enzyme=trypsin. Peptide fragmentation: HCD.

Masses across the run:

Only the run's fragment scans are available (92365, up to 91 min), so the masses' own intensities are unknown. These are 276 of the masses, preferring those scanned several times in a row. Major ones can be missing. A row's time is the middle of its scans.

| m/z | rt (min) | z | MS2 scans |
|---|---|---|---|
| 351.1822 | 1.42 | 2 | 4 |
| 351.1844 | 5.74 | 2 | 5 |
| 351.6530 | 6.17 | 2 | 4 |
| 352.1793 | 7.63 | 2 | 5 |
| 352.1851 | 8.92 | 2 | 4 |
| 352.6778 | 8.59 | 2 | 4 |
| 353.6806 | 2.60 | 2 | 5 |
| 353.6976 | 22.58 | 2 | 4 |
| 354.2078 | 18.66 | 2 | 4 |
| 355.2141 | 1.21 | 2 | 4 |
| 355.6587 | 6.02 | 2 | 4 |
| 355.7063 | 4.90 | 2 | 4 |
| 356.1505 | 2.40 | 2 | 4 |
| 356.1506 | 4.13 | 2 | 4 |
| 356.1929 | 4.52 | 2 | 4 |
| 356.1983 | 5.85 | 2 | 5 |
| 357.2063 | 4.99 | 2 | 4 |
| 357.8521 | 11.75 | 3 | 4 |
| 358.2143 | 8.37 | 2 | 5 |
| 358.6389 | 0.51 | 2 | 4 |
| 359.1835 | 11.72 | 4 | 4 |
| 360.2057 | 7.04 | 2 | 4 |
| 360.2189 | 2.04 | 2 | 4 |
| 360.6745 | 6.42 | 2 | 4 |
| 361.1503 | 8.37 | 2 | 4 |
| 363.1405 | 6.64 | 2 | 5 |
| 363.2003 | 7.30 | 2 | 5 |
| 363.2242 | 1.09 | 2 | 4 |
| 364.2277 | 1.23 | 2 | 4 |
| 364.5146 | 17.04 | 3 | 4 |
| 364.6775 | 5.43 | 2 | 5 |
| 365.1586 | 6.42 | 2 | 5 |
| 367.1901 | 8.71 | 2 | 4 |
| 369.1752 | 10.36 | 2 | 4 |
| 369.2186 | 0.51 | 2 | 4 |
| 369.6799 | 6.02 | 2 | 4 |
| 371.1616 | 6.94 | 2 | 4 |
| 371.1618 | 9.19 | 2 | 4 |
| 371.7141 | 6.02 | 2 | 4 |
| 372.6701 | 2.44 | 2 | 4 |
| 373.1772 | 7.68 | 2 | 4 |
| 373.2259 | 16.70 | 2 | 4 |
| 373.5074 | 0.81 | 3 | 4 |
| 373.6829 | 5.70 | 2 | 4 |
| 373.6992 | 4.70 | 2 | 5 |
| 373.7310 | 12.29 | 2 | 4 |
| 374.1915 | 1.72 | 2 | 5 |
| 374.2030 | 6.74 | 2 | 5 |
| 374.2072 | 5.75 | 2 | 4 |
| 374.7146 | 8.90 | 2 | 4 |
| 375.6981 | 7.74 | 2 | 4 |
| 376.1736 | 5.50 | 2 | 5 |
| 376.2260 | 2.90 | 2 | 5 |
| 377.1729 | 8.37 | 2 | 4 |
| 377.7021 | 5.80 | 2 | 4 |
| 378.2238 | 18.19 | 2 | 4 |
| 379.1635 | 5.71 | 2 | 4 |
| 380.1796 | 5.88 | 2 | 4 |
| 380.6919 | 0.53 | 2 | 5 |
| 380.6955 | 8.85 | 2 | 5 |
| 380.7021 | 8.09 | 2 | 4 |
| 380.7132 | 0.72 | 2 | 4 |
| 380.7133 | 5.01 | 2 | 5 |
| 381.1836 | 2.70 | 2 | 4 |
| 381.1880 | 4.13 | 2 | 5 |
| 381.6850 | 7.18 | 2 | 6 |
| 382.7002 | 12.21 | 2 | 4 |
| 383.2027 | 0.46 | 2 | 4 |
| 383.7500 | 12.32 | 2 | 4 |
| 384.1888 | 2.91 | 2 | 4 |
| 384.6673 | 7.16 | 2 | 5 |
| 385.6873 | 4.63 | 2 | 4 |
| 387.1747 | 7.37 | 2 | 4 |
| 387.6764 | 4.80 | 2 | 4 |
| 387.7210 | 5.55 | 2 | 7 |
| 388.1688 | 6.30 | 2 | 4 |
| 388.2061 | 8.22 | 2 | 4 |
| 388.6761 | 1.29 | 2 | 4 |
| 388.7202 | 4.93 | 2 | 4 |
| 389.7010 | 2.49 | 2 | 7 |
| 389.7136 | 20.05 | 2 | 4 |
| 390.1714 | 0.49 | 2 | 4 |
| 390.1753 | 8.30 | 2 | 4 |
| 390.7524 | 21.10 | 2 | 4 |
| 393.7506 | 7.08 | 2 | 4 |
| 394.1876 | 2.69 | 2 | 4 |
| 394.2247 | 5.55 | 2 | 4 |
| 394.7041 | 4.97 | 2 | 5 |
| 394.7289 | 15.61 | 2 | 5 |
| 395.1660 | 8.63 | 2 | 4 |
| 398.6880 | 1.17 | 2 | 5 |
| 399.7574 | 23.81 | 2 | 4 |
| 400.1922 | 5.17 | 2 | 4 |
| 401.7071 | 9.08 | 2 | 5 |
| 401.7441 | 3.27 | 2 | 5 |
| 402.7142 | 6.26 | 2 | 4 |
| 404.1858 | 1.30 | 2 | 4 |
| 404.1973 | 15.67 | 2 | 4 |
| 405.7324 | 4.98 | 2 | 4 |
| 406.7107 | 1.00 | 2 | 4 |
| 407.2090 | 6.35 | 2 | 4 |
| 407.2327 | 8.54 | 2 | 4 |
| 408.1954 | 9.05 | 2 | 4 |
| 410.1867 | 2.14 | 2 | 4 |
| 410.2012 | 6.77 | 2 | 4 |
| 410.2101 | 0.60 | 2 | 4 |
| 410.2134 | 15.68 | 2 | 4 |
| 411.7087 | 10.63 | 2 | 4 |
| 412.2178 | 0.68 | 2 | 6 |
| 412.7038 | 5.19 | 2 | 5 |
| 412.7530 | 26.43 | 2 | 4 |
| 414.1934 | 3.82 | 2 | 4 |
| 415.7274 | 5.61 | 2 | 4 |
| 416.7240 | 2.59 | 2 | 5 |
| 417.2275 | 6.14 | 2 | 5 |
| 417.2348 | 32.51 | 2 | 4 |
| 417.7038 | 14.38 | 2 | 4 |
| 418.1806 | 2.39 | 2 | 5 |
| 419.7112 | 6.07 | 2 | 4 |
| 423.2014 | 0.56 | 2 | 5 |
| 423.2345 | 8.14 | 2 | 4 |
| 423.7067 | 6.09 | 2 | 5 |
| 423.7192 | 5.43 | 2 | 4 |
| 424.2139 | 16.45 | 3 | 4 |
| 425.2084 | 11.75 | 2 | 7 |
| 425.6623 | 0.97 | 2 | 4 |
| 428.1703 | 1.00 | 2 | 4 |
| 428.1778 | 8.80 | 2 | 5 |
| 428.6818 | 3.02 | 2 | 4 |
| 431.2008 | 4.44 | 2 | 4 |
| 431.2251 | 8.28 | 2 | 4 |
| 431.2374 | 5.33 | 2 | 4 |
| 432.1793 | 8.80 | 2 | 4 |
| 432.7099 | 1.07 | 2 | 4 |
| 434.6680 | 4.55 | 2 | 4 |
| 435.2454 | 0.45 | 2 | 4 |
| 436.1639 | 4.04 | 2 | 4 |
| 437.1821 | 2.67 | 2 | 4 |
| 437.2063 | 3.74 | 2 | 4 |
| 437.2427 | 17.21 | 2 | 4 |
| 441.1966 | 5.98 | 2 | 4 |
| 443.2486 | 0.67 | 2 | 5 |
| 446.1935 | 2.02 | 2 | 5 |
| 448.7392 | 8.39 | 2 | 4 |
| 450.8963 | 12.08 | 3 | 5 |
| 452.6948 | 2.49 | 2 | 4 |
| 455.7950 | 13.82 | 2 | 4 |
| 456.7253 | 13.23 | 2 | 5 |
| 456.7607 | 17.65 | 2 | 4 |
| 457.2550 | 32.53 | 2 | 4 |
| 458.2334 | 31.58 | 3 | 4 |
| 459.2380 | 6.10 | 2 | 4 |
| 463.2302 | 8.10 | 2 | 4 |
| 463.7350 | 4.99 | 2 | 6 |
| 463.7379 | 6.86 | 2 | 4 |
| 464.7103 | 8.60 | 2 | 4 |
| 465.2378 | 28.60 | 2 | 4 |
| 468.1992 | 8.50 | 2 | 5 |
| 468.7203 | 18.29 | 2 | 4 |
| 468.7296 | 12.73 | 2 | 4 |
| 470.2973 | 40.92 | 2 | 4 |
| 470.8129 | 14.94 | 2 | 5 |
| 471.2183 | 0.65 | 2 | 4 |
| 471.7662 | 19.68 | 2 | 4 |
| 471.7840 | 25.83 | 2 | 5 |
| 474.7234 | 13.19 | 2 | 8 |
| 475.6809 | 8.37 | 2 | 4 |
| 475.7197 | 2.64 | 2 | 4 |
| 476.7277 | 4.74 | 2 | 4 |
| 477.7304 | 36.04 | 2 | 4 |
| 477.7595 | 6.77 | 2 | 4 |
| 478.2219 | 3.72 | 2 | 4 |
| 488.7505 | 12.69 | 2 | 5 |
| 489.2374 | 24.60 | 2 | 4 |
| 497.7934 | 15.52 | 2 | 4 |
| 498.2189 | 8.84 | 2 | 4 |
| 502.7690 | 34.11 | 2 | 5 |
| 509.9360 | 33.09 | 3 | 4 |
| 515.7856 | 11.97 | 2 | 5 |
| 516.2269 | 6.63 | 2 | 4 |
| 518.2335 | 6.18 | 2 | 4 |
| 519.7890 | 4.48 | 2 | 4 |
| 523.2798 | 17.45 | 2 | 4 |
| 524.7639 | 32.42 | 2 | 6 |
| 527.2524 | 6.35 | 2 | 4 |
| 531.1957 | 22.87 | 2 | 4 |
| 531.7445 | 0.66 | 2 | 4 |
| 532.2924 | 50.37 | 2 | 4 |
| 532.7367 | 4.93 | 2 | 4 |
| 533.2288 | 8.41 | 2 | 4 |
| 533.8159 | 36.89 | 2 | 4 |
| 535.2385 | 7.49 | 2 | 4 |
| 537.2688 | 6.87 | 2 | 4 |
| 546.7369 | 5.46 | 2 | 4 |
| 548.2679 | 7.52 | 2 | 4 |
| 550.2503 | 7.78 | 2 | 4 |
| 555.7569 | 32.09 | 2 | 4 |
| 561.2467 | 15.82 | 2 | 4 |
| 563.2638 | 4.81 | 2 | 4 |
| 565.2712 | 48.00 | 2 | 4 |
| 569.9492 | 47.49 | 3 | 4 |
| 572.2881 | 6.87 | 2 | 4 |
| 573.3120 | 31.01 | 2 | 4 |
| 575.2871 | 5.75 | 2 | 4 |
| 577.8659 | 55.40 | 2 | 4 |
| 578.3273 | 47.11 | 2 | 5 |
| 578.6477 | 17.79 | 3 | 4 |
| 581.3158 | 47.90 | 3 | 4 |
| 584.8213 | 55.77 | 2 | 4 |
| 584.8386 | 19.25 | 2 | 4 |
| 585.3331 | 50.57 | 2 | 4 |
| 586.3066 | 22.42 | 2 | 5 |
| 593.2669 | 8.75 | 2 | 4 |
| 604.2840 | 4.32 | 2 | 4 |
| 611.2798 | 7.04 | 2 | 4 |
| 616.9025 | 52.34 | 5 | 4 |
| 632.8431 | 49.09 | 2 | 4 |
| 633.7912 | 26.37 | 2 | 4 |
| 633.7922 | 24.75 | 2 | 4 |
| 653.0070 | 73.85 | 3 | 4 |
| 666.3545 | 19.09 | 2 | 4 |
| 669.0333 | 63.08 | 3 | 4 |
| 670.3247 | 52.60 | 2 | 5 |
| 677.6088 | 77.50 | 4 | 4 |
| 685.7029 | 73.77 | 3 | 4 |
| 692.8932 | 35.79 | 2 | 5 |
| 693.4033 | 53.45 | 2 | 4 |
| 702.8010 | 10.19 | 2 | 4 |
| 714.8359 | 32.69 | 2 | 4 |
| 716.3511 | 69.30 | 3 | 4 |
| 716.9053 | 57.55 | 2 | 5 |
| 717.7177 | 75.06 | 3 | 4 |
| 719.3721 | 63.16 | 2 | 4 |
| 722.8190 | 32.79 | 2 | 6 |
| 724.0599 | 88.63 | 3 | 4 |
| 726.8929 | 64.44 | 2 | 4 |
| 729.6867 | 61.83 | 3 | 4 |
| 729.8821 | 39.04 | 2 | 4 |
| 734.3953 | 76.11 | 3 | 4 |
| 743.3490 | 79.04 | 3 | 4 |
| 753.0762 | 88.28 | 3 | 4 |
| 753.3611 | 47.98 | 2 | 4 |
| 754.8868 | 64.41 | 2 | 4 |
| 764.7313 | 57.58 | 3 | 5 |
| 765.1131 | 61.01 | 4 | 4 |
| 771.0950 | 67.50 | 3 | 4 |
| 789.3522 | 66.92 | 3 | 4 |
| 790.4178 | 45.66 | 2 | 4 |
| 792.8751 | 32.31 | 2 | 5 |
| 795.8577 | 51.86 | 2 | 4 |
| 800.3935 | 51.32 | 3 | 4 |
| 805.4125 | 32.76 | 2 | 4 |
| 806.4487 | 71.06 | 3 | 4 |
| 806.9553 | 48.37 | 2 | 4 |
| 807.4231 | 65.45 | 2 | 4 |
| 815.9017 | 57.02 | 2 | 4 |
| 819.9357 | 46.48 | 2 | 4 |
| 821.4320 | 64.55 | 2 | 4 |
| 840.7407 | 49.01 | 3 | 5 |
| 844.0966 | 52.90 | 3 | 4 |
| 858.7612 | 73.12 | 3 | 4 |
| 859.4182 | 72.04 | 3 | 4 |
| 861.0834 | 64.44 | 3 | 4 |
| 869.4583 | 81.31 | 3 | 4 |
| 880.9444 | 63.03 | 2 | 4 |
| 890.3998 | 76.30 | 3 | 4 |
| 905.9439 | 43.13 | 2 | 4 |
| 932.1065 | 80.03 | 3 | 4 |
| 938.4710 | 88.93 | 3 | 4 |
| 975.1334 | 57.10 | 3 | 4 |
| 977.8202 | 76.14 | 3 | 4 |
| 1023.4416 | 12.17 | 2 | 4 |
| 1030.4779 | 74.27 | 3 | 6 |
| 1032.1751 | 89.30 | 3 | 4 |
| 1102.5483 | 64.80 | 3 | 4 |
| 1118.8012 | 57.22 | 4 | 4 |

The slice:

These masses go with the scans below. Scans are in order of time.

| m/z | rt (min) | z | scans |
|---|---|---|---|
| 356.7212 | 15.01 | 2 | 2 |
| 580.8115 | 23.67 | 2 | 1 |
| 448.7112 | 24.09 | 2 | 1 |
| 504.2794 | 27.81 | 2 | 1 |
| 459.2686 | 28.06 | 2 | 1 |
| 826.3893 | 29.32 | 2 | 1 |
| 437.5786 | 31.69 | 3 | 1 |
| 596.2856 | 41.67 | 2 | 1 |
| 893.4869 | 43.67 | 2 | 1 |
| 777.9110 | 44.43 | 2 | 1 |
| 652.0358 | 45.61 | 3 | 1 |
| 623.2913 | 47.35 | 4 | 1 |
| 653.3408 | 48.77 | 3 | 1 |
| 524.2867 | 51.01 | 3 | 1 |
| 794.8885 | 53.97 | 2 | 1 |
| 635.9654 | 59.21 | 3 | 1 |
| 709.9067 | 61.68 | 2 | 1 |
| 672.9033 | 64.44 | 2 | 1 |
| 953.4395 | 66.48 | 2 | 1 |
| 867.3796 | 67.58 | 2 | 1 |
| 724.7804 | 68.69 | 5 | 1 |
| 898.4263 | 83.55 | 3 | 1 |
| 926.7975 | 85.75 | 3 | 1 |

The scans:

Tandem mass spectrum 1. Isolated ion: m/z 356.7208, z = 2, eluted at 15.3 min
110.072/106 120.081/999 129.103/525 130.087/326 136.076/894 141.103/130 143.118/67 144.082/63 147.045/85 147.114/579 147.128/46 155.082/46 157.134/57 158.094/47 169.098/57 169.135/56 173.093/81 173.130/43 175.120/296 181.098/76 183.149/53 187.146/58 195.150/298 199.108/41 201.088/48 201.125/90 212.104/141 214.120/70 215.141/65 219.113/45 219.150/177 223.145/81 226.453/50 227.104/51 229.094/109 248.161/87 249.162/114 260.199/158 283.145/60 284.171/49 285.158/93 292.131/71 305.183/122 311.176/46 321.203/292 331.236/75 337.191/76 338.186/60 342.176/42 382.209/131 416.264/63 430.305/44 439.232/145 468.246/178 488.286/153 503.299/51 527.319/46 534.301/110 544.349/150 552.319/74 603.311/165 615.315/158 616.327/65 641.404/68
Peak labels:
ion	m/z
y1-H2O	129.103
y1-NH3	130.087
a2	141.103
y1	147.114
b2	169.098
y2	260.199
b3	283.145
int(NVA)	285.158
y6^2+	321.203
y3	331.236
b4	382.209
y4	430.305
y5-NH3	527.319
y5	544.349
y6	641.404
Candidate: APNVAIK
How sure: high, 99%

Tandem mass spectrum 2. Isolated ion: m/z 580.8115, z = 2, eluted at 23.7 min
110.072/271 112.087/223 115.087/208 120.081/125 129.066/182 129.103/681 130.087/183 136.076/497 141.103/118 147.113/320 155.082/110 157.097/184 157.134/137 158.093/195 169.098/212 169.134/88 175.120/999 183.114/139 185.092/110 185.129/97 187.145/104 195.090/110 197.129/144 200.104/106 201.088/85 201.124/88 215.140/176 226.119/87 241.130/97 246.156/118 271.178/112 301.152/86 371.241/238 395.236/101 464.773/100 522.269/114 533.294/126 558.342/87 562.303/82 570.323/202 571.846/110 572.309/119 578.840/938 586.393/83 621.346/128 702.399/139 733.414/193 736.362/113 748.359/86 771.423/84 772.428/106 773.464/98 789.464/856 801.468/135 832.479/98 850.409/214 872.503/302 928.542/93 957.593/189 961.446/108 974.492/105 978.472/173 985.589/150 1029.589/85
Peak labels:
ion	m/z
b2	129.066
y1-H2O	129.103
y1-NH3	130.087
y1	147.113
b3	200.104
y5	533.294
y7	733.414
y8	832.479
Candidate: AGAEVTVASVEK
How sure: fairly high, 90%
Probable co-eluting peptide: SPQNDVFEAR (2+), giving y1 175.120, b2 185.092, y2 246.156, y4 522.269, y6 736.362, y7 850.409, y8 978.472

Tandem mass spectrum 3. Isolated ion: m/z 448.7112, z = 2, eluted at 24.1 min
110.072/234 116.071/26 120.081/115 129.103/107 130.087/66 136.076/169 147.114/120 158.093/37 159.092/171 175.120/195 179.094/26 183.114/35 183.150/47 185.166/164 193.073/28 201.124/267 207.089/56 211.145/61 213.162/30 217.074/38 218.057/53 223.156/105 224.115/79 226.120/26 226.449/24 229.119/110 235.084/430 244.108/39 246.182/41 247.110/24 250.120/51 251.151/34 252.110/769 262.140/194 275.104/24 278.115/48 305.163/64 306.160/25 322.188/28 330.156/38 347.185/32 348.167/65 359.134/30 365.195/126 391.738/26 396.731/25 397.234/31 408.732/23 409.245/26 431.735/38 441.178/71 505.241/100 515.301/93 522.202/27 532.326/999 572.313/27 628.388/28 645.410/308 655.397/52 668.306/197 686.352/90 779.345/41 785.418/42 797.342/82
Peak labels:
ion	m/z
y1-H2O	129.103
y1-NH3	130.087
imm(Y)	136.076
y1	147.114
imm(W)	159.092
a2	201.124
b2	229.119
y2	262.140
int(GWD)	359.134
y4	505.241
int(YGWD)	522.202
y5	668.306
y6-H2O	779.345
y6	797.342
Candidate: VEYGWDK
How sure: medium, 80%
Other candidates: another sequence or form [very low, 20%]

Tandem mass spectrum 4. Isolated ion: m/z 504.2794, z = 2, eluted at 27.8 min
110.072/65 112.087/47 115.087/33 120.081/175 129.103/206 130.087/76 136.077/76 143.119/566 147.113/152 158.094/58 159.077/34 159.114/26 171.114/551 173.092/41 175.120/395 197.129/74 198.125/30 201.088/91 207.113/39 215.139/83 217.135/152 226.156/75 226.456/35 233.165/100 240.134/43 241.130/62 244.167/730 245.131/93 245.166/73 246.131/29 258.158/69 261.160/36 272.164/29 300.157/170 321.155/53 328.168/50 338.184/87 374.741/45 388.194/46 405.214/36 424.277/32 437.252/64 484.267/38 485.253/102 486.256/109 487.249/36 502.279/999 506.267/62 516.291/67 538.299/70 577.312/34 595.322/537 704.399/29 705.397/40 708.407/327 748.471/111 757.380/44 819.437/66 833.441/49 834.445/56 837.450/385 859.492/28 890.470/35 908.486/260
Peak labels:
ion	m/z
imm(R-NH3)	112.087
imm(Y)	136.077
a2	143.119
y1-NH3	158.094
int(GT)	159.077
b2	171.114
int(AE-CO)	173.092
y1	175.120
int(AE)	201.088
a3	272.164
b3	300.157
y2-NH3	321.155
y2	338.184
y3	437.252
y4	538.299
y5-H2O	577.312
y5	595.322
y6	708.407
y7-H2O	819.437
b8	833.441
y7	837.450
y8-H2O	890.470
y8	908.486
Candidate: VAELGTVYR
How sure: high, 99%

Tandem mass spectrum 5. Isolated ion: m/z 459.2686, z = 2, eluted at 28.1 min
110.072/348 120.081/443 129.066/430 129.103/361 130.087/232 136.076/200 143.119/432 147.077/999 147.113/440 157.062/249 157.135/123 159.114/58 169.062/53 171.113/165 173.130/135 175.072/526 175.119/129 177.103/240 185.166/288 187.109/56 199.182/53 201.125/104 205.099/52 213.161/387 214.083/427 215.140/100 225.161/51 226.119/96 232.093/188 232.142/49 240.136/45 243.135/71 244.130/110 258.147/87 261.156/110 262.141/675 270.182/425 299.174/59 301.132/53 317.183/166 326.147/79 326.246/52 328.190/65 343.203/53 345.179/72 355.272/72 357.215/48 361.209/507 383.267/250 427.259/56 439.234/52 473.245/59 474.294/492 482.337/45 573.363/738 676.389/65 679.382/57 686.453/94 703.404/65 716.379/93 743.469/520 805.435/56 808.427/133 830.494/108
Peak labels:
ion	m/z
y1-H2O	129.103
y1-NH3	130.087
int(GI-CO)	143.119
a2	147.077
y1	147.113
b2-H2O	157.062
int(GI)	171.113
b2	175.072
int(IV-CO)	185.166
int(IV)	213.161
b3-H2O	214.083
b3	232.093
int(SGI-H2O)	240.136
y2-H2O	244.130
int(SGI)	258.147
y2	262.141
int(GIV)	270.182
a4	317.183
int(IVL)	326.246
int(LVD)	328.190
y3-H2O	343.203
b4	345.179
int(SGIV)	357.215
y3	361.209
int(GIVL)	383.267
int(VLVD)	427.259
y4	474.294
y5	573.363
y6	686.453
y7	743.469
y8	830.494
Candidate: SSGIVLVDK
How sure: high, 99%

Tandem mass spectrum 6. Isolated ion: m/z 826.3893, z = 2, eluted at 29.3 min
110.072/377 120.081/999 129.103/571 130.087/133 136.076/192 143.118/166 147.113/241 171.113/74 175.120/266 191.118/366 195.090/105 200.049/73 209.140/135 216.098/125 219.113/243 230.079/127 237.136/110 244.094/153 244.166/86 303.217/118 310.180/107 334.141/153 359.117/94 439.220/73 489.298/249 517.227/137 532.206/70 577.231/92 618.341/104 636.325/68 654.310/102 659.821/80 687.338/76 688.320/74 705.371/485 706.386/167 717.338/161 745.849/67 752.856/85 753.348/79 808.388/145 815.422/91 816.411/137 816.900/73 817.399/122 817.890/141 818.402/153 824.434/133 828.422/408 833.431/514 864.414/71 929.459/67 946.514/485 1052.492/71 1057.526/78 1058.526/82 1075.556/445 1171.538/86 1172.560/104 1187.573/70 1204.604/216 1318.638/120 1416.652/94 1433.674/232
Peak labels:
ion	m/z
imm(F)	120.081
y1-H2O	129.103
y1-NH3	130.087
y1	147.113
a2	191.118
int(QS)	216.098
b2	219.113
int(DN)	230.079
int(NE)	244.094
y2	303.217
b3	334.141
y3	489.298
b5	577.231
y4	618.341
y10^2+	659.821
y5	705.371
y11^2+	717.338
y12^2+	752.856
b12^2+	753.348
y6-H2O	815.422
y6-NH3	816.411
precursor-H2O^2+	817.399
precursor-NH3^2+	817.890
y6	833.431
y7	946.514
y8-NH3	1058.526
y8	1075.556
y9-NH3	1187.573
y9	1204.604
y10	1318.638
y11-NH3	1416.652
y11	1433.674
Candidate: FADNEELQSEWRK
How sure: high, 99%

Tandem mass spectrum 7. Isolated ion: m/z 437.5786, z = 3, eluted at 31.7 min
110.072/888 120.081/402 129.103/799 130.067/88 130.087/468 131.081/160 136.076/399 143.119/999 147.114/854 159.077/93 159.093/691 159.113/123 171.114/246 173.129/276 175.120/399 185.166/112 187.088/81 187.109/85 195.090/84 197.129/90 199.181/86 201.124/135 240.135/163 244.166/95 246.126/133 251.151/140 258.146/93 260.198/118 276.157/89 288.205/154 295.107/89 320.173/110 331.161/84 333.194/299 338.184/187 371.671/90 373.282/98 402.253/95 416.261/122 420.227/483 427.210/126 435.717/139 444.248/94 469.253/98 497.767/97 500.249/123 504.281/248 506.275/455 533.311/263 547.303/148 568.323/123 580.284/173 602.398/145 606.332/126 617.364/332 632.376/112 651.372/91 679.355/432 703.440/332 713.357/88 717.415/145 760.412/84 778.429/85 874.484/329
Peak labels:
ion	m/z
imm(H)	110.072
y1-H2O	129.103
y1-NH3	130.087
y1	147.114
imm(W)	159.093
a2	159.113
int(SL-CO)	173.129
b2	187.109
int(HG)	195.090
int(SL)	201.124
int(LH)	251.151
int(SLH-H2O)	320.173
y2	333.194
int(SLH)	338.184
y3	420.227
y9-NH3^2+	497.767
y9^2+	506.275
y4	533.311
y11^2+	606.332
y5	632.376
b7	679.355
b8-H2O	760.412
b8	778.429
y8	874.484
Candidate: VSLHGGQVLSWK
How sure: high, 99%

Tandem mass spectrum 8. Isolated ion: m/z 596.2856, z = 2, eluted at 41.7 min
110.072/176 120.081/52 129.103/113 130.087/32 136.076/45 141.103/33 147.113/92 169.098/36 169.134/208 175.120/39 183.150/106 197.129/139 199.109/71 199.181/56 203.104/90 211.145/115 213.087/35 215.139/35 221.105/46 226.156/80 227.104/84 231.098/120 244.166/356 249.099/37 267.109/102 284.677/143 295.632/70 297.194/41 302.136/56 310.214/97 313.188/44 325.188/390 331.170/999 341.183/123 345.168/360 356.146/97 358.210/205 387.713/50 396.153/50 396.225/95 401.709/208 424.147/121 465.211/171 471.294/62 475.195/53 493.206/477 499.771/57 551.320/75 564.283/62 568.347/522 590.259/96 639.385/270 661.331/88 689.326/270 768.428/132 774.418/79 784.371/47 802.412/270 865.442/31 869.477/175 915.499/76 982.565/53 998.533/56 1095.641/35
Peak labels:
ion	m/z
imm(F)	120.081
y1	175.120
y7	865.442
Candidate: NPDFSLDVER
How sure: low, 55%
Other candidates: another sequence or form [low, 45%]

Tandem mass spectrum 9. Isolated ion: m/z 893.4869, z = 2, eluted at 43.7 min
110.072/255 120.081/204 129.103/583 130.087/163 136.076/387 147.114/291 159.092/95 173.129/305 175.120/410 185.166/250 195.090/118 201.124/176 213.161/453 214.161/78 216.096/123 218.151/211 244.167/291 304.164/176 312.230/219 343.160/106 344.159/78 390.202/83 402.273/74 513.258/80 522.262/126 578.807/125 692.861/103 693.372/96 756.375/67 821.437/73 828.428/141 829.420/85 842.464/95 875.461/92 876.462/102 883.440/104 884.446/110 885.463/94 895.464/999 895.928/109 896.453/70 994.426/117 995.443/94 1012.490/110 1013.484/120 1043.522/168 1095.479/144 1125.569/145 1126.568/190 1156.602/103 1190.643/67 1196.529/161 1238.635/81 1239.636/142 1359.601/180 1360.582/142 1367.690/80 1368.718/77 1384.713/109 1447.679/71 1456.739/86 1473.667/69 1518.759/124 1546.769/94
Peak labels:
ion	m/z
y1-H2O	129.103
y1-NH3	130.087
y1	147.114
y2-NH3	201.124
y2	218.151
y4	402.273
b10-H2O^2+	513.258
b10^2+	522.262
b11^2+	578.807
b13^2+	692.861
b8	828.428
b10	1043.522
b11	1156.602
b13-NH3	1367.690
b13	1384.713
Candidate: RPGSTISESQIIDAIAK
How sure: fairly high, 90%
Probable co-eluting peptide: IVVIYTTGSQATMDER (2+), giving y1 175.120, b2 213.161, y2 304.164, b3 312.230, y9 994.426, y10 1095.479, y11 1196.529, y12 1359.601

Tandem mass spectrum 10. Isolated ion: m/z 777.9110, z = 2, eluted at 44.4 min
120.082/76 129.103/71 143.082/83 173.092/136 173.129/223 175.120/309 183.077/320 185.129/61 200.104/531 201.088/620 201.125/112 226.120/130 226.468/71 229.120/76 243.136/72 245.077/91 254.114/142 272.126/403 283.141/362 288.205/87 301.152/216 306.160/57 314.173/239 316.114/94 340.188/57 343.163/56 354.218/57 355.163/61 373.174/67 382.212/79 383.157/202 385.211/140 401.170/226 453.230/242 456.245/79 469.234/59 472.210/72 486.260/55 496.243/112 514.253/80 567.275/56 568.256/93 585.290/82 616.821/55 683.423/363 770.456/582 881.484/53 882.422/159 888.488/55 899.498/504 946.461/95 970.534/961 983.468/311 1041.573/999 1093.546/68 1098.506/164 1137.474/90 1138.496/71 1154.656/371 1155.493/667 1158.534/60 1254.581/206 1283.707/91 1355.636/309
Peak labels:
ion	m/z
int(AA)	143.082
a2	173.092
y1	175.120
b2-H2O	183.077
int(LA)	185.129
b2	201.088
int(PQ)	226.120
int(EL)	243.136
b3-H2O	254.114
b3	272.126
int(PQG)	283.141
y2	288.205
int(AEL)	314.173
a4	373.174
b4-H2O	383.157
int(AAEL)	385.211
b4	401.170
a5	486.260
b5-H2O	496.243
b5	514.253
b6-H2O	567.275
b6	585.290
y6	683.423
y7	770.456
y8-H2O	881.484
y8	899.498
y9	970.534
y10	1041.573
y11	1154.656
y12	1283.707
Candidate: EAAELAAESPQGLLR
How sure: low, 50%
Other candidates: EAAELAAESPQGILR [low, 50%]
Leucine and isoleucine cannot be told apart here.

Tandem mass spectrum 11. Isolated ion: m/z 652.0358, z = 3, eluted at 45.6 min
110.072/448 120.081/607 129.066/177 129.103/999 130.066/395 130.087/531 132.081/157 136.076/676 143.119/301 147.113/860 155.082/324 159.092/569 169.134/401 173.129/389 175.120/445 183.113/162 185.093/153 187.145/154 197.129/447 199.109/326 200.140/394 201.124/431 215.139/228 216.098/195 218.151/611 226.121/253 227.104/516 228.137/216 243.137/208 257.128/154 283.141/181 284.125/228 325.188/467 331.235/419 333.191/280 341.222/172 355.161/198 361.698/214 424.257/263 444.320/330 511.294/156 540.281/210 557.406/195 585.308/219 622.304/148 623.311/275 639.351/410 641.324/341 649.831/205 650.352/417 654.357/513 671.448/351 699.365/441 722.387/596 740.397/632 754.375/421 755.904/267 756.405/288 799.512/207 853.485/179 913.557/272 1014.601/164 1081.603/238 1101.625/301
Peak labels:
ion	m/z
y1-H2O	129.103
y1-NH3	130.087
y1	147.113
a2	169.134
b2	197.129
y2-H2O	200.140
y2-NH3	201.124
y2	218.151
int(PVQ)	325.188
y3	331.235
int(NLL)	341.222
b4	424.257
y4	444.320
b5	511.294
int(PVQSQ)	540.281
y5	557.406
b6	639.351
int(PVQSQT)	641.324
y6	671.448
b7-H2O	722.387
b7	740.397
y7	799.512
b8	853.485
y8	913.557
y9	1014.601
y10	1101.625
Candidate: VPVQSQTLSTNQNLLLAK
How sure: high, 98%

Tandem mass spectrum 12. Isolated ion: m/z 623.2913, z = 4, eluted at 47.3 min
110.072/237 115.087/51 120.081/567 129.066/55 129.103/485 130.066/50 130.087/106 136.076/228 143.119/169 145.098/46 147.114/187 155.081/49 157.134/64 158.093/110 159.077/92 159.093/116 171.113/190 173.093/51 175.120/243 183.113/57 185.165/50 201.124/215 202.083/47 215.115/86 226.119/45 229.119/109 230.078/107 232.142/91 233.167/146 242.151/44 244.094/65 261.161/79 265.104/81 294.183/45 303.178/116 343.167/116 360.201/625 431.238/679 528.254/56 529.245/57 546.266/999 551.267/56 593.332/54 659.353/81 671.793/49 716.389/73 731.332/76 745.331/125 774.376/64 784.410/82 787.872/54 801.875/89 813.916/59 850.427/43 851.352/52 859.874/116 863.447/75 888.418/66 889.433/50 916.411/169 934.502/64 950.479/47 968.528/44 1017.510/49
Peak labels: none made
Candidate: no reliable match

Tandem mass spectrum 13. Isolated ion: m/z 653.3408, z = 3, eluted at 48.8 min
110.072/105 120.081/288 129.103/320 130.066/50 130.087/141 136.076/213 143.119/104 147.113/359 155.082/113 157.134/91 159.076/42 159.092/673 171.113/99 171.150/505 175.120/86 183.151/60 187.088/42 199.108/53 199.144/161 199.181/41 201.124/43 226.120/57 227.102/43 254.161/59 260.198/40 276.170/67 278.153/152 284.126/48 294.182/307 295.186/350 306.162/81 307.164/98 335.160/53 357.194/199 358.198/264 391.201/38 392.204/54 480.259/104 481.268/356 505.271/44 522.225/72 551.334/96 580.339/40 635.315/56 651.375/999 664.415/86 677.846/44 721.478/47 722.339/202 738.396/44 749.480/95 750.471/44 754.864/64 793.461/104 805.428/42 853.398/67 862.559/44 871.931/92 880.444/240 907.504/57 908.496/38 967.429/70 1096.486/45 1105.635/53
Peak labels:
ion	m/z
y1-H2O	129.103
y1-NH3	130.087
y1	147.113
a2	171.150
b2	199.144
y2	278.153
y4	522.225
int(PRPTV)	551.334
y5	635.315
int(PRPTVL)	664.415
a7	721.478
y6	722.339
b7	749.480
y7	853.398
b8	862.559
y15-NH3^2+	871.931
y15^2+	880.444
y8	967.429
y9	1096.486
b10	1105.635
Candidate: VVPRPTVLENMSLDEMK
How sure: high, 99%

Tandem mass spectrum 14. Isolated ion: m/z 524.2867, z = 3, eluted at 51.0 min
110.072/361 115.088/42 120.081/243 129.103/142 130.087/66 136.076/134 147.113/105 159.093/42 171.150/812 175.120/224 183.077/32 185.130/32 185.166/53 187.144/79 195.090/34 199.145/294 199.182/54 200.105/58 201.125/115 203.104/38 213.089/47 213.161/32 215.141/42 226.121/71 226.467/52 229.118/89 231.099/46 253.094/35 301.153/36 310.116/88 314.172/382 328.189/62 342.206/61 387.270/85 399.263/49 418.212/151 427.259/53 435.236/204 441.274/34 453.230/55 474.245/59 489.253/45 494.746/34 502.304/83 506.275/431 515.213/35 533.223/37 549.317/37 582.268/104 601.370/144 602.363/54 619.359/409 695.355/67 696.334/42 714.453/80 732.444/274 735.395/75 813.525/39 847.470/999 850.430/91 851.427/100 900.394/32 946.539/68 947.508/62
Peak labels:
ion	m/z
y1	175.120
a2	203.104
b2-H2O	213.089
b2	231.099
y3	387.270
y4	502.304
b5-H2O	515.213
b5	533.223
y5	601.370
y6	714.453
y13^2+	735.395
y7	813.525
Candidate: TENTSPQVIVDVIR
How sure: fairly high, 90%
Probable co-eluting peptide: VVDLLAPYR (2+), giving b2 199.145, b3 314.172, b4 427.259, y3 435.236, y4 506.275, y5 619.359, y6 732.444, y7 847.470, y8 946.539

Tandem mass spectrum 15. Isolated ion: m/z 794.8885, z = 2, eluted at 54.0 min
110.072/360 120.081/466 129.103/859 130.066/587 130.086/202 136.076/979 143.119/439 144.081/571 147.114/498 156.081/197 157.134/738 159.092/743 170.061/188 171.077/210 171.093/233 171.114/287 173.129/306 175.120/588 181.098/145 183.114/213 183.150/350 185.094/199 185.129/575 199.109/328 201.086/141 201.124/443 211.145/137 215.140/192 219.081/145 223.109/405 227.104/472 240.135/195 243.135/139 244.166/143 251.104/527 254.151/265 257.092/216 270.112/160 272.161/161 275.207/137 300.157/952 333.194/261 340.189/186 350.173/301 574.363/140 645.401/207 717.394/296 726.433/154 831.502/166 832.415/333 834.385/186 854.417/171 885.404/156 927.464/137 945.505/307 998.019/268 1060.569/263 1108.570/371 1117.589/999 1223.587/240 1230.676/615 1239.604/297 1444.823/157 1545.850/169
Peak labels:
ion	m/z
imm(Y)	136.076
y1	175.120
a2	223.109
b2	251.104
int(LDA)	300.157
b3	350.173
y6	717.394
y7	832.415
y8	945.505
y9	1108.570
y10	1239.604
Candidate: SYVMYLDAETLQR
How sure: high, 98%

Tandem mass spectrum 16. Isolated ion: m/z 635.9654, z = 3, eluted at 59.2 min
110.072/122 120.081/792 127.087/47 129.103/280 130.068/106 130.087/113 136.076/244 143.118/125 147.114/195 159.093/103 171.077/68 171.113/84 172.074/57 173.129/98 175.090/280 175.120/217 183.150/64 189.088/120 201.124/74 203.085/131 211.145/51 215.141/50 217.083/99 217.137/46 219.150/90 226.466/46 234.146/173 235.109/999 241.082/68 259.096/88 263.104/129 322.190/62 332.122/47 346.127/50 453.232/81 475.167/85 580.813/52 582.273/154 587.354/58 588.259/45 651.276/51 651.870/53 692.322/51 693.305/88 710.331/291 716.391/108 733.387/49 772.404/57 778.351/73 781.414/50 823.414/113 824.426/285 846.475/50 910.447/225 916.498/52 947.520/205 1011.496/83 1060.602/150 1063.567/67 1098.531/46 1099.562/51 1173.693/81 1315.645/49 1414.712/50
Peak labels:
ion	m/z
imm(F)	120.081
a2	175.090
y1	175.120
b2	203.085
y2	322.190
y3	453.232
y4	582.273
y5-H2O	692.322
y5-NH3	693.305
y5	710.331
y6	823.414
y7	910.447
y8	1011.496
y9	1098.531
Candidate: MASTFVGNSTSIQEMFR
How sure: high, 99%

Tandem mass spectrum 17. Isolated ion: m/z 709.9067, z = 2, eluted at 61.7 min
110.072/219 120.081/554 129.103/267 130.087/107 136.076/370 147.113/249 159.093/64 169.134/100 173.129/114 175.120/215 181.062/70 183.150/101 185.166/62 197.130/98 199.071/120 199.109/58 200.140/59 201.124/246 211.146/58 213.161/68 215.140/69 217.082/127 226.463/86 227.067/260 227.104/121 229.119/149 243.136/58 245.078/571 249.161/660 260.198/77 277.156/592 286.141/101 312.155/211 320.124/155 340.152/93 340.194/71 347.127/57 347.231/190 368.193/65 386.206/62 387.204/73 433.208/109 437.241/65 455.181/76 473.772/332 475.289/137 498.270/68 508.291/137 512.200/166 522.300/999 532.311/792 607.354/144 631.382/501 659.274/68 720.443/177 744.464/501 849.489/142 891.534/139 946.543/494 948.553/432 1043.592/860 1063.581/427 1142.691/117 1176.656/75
Peak labels:
ion	m/z
imm(Y)	136.076
y1	175.120
a2	249.161
b2	277.156
int(PPEL)	437.241
y8^2+	473.772
y4	508.291
y9^2+	522.300
y5	607.354
y6	720.443
y7	849.489
y8	946.543
y9	1043.592
Candidate: LYVPPELVAVYR
How sure: high, 99%

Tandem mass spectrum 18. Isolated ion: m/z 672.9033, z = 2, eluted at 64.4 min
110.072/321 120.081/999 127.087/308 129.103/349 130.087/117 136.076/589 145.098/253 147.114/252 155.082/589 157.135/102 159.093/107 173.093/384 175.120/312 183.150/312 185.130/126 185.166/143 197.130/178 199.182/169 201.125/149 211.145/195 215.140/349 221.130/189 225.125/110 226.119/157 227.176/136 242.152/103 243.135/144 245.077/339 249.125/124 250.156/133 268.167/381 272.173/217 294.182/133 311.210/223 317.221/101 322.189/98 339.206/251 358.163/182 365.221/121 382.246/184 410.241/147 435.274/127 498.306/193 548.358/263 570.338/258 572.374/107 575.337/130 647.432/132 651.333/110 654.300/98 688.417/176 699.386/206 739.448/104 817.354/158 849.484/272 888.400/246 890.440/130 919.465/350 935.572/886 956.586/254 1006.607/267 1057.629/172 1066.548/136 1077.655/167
Peak labels:
ion	m/z
imm(H)	110.072
a2	127.087
y1-H2O	129.103
y1-NH3	130.087
y1	147.114
b2	155.082
b3-H2O	250.156
b3	268.167
a4	311.210
b4	339.206
a5	382.246
b5	410.241
y4	498.306
int(PVLQHL)	688.417
y6	739.448
y8	935.572
y9	1006.607
y10	1077.655
Candidate: GPLAAPVLQHLTK
How sure: high, 99%

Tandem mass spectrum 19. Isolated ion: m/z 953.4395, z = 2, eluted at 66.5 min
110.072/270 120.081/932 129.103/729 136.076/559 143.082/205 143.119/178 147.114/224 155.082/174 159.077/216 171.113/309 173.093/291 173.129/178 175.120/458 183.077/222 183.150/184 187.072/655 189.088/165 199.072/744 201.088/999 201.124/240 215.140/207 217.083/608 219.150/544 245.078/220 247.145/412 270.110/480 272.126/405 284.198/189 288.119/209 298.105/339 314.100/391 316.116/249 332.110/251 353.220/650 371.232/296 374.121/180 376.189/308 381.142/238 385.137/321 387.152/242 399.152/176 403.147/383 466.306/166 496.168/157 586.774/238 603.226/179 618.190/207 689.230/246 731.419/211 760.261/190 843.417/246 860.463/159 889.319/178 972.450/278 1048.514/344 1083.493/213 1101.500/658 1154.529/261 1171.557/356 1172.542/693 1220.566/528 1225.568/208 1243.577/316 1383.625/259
Peak labels:
ion	m/z
imm(F)	120.081
imm(Y)	136.076
y1	175.120
a2	219.150
b2	247.145
b3	376.189
y10	1048.514
y12	1220.566
y13	1383.625
Candidate: FVEFYGDGMGELSLADR
How sure: low, 50%
Other candidates: FVEFYGDGMEGLSLADR [low, 40%]
More than one sequence is compatible with the scan.

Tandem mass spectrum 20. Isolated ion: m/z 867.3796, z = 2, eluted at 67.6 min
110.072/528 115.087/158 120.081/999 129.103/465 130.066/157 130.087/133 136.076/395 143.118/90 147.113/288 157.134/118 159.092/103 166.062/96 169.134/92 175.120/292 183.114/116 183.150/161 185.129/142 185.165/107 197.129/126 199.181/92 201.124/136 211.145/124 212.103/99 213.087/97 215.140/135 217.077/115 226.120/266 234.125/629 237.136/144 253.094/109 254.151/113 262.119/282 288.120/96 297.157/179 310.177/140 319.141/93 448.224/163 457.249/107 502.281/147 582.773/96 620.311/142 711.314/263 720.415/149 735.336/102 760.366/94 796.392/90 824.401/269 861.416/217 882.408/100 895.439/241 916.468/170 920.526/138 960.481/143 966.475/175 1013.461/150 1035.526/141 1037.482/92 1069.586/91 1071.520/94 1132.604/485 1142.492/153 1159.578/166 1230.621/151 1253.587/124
Peak labels:
ion	m/z
imm(F)	120.081
y1-H2O	129.103
y1-NH3	130.087
imm(Y)	136.076
y1	147.113
a2	234.125
b2	262.119
y2	310.177
b3	319.141
y3	457.249
y4	620.311
y5	735.336
y6	882.408
y8	1142.492
Candidate: NFGSSVEMFDYFYK
How sure: high, 99%

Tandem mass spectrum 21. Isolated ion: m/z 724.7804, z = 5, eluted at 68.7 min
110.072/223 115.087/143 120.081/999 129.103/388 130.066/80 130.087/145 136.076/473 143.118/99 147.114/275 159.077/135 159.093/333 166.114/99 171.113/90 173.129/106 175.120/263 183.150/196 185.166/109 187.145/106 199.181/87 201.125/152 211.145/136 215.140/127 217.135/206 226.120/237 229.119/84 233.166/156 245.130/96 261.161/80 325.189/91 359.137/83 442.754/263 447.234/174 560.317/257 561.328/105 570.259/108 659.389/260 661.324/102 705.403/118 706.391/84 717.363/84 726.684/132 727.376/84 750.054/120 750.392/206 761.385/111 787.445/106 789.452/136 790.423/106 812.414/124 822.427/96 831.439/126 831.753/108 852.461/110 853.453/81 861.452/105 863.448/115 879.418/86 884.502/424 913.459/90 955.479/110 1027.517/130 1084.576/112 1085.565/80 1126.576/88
Peak labels:
ion	m/z
imm(H)	110.072
imm(F)	120.081
y1	175.120
a2	201.125
b2	229.119
int(PQV)	325.189
y8^2+	442.754
y4	447.234
y5	560.317
y6	659.389
b14^2+	717.363
b22^3+	750.054
b22^3+ isotope	750.392
y7	787.445
b24^3+	831.439
y8	884.502
b19^2+	955.479
b11	1126.576
Candidate: LDGHFGSLAEVHGLFGSNAKPIPFPFPQVISANR
How sure: fairly high, 90%

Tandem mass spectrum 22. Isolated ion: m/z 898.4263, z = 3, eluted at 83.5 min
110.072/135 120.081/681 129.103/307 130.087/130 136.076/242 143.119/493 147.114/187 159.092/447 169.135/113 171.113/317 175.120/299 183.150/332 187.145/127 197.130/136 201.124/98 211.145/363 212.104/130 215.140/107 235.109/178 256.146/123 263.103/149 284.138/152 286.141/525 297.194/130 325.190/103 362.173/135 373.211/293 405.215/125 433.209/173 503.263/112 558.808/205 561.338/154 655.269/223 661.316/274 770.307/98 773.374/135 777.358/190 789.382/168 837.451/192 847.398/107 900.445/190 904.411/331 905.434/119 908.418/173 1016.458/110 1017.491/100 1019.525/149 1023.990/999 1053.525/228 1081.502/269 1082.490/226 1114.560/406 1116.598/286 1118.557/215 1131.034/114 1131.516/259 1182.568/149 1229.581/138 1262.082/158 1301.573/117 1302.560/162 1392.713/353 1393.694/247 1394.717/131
Peak labels:
ion	m/z
imm(F)	120.081
imm(Y)	136.076
a2	143.119
b2	171.113
y1	175.120
b3	286.141
int(VDF)	362.173
a4	405.215
b4	433.209
y5	561.338
int(PVYSAD[+21.9819])	655.269
y7	837.451
y18^2+	1023.990
y9	1053.525
y19^2+	1081.502
y20^2+	1131.034
y10	1182.568
y22^2+	1262.082
b12	1301.573
y12	1392.713
Candidate: AVDFVDPVYSADPLESEFESSVLR and a sodium ion in place of a proton (+21.982 Da), position not fixed by the fragments
How sure: low, 40%
Other candidates: another sequence or form [low, 60%]

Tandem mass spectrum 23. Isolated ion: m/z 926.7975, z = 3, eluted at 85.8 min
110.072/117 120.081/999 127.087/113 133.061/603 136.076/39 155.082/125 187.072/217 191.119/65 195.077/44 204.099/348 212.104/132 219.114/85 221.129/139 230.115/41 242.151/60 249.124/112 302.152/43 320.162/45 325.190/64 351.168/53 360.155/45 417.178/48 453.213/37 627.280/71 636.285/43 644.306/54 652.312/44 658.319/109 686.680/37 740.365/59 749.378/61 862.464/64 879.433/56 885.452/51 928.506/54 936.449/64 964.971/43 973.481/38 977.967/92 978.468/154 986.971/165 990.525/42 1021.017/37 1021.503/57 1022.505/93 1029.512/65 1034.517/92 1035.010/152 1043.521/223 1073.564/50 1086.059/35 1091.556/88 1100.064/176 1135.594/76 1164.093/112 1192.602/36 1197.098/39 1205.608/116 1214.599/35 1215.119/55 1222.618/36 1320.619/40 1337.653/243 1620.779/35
Peak labels:
ion	m/z
imm(H)	110.072
imm(F)	120.081
a2	127.087
y1	133.061
b2	155.082
y2-NH3	187.072
int(FA-CO)	191.119
y2	204.099
int(QT-H2O)	212.104
int(FA)	219.114
int(TF-CO)	221.129
int(QT)	230.115
int(LQ)	242.151
int(TF)	249.124
b3	302.152
int(TFA)	320.162
y3	351.168
int(PFD)	360.155
b4	417.178
int(HLSD)	453.213
b6-NH3	627.280
b6	644.306
b7-NH3	740.365
int(PWHNTI)	749.378
b15^2+	879.433
b8	885.452
b16^2+	936.449
b17-H2O^2+	977.967
b17-NH3^2+	978.468
b17^2+	986.971
b9	1022.505
b18-H2O^2+	1034.517
b18-NH3^2+	1035.010
b18^2+	1043.521
b19-NH3^2+	1091.556
b19^2+	1100.064
b10	1135.594
b20^2+	1164.093
b11-NH3	1205.608
b21^2+	1214.599
b11	1222.618
b12-NH3	1320.619
b12	1337.653
b14	1620.779
Candidate: GPFDNLLQHLSDPWHNTIIQTFAN
How sure: fairly high, 90%

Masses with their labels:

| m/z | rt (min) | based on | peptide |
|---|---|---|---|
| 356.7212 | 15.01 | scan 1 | APNVAIK |
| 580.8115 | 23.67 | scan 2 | AGAEVTVASVEK |
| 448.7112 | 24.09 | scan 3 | VEYGWDK (uncertain) |
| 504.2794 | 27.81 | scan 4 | VAELGTVYR |
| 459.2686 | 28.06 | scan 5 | SSGIVLVDK |
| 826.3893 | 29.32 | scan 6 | FADNEELQSEWRK |
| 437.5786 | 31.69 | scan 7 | VSLHGGQVLSWK |
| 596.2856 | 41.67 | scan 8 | NPDFSLDVER (uncertain) |
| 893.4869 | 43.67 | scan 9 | RPGSTISESQIIDAIAK |
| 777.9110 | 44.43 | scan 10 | EAAELAAESPQGLLR (I or L uncertain) |
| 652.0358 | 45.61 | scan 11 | VPVQSQTLSTNQNLLLAK |
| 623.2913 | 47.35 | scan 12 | no label |
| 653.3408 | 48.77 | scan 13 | VVPRPTVLENMSLDEMK |
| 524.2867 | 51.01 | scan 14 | TENTSPQVIVDVIR |
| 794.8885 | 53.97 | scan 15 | SYVMYLDAETLQR |
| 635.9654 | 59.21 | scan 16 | MASTFVGNSTSIQEMFR |
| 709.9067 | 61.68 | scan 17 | LYVPPELVAVYR |
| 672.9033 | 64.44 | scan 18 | GPLAAPVLQHLTK |
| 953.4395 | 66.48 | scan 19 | FVEFYGDGMGELSLADR (uncertain) |
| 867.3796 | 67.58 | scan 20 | NFGSSVEMFDYFYK |
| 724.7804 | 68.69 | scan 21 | LDGHFGSLAEVHGLFGSNAKPIPFPFPQVISANR |
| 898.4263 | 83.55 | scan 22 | AVDFVDPVYSADPLESEFESSVLR with a sodium ion in place of a proton (+21.982 Da); the site is not settled (only a guess) |
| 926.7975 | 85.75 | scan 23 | GPFDNLLQHLSDPWHNTIIQTFAN |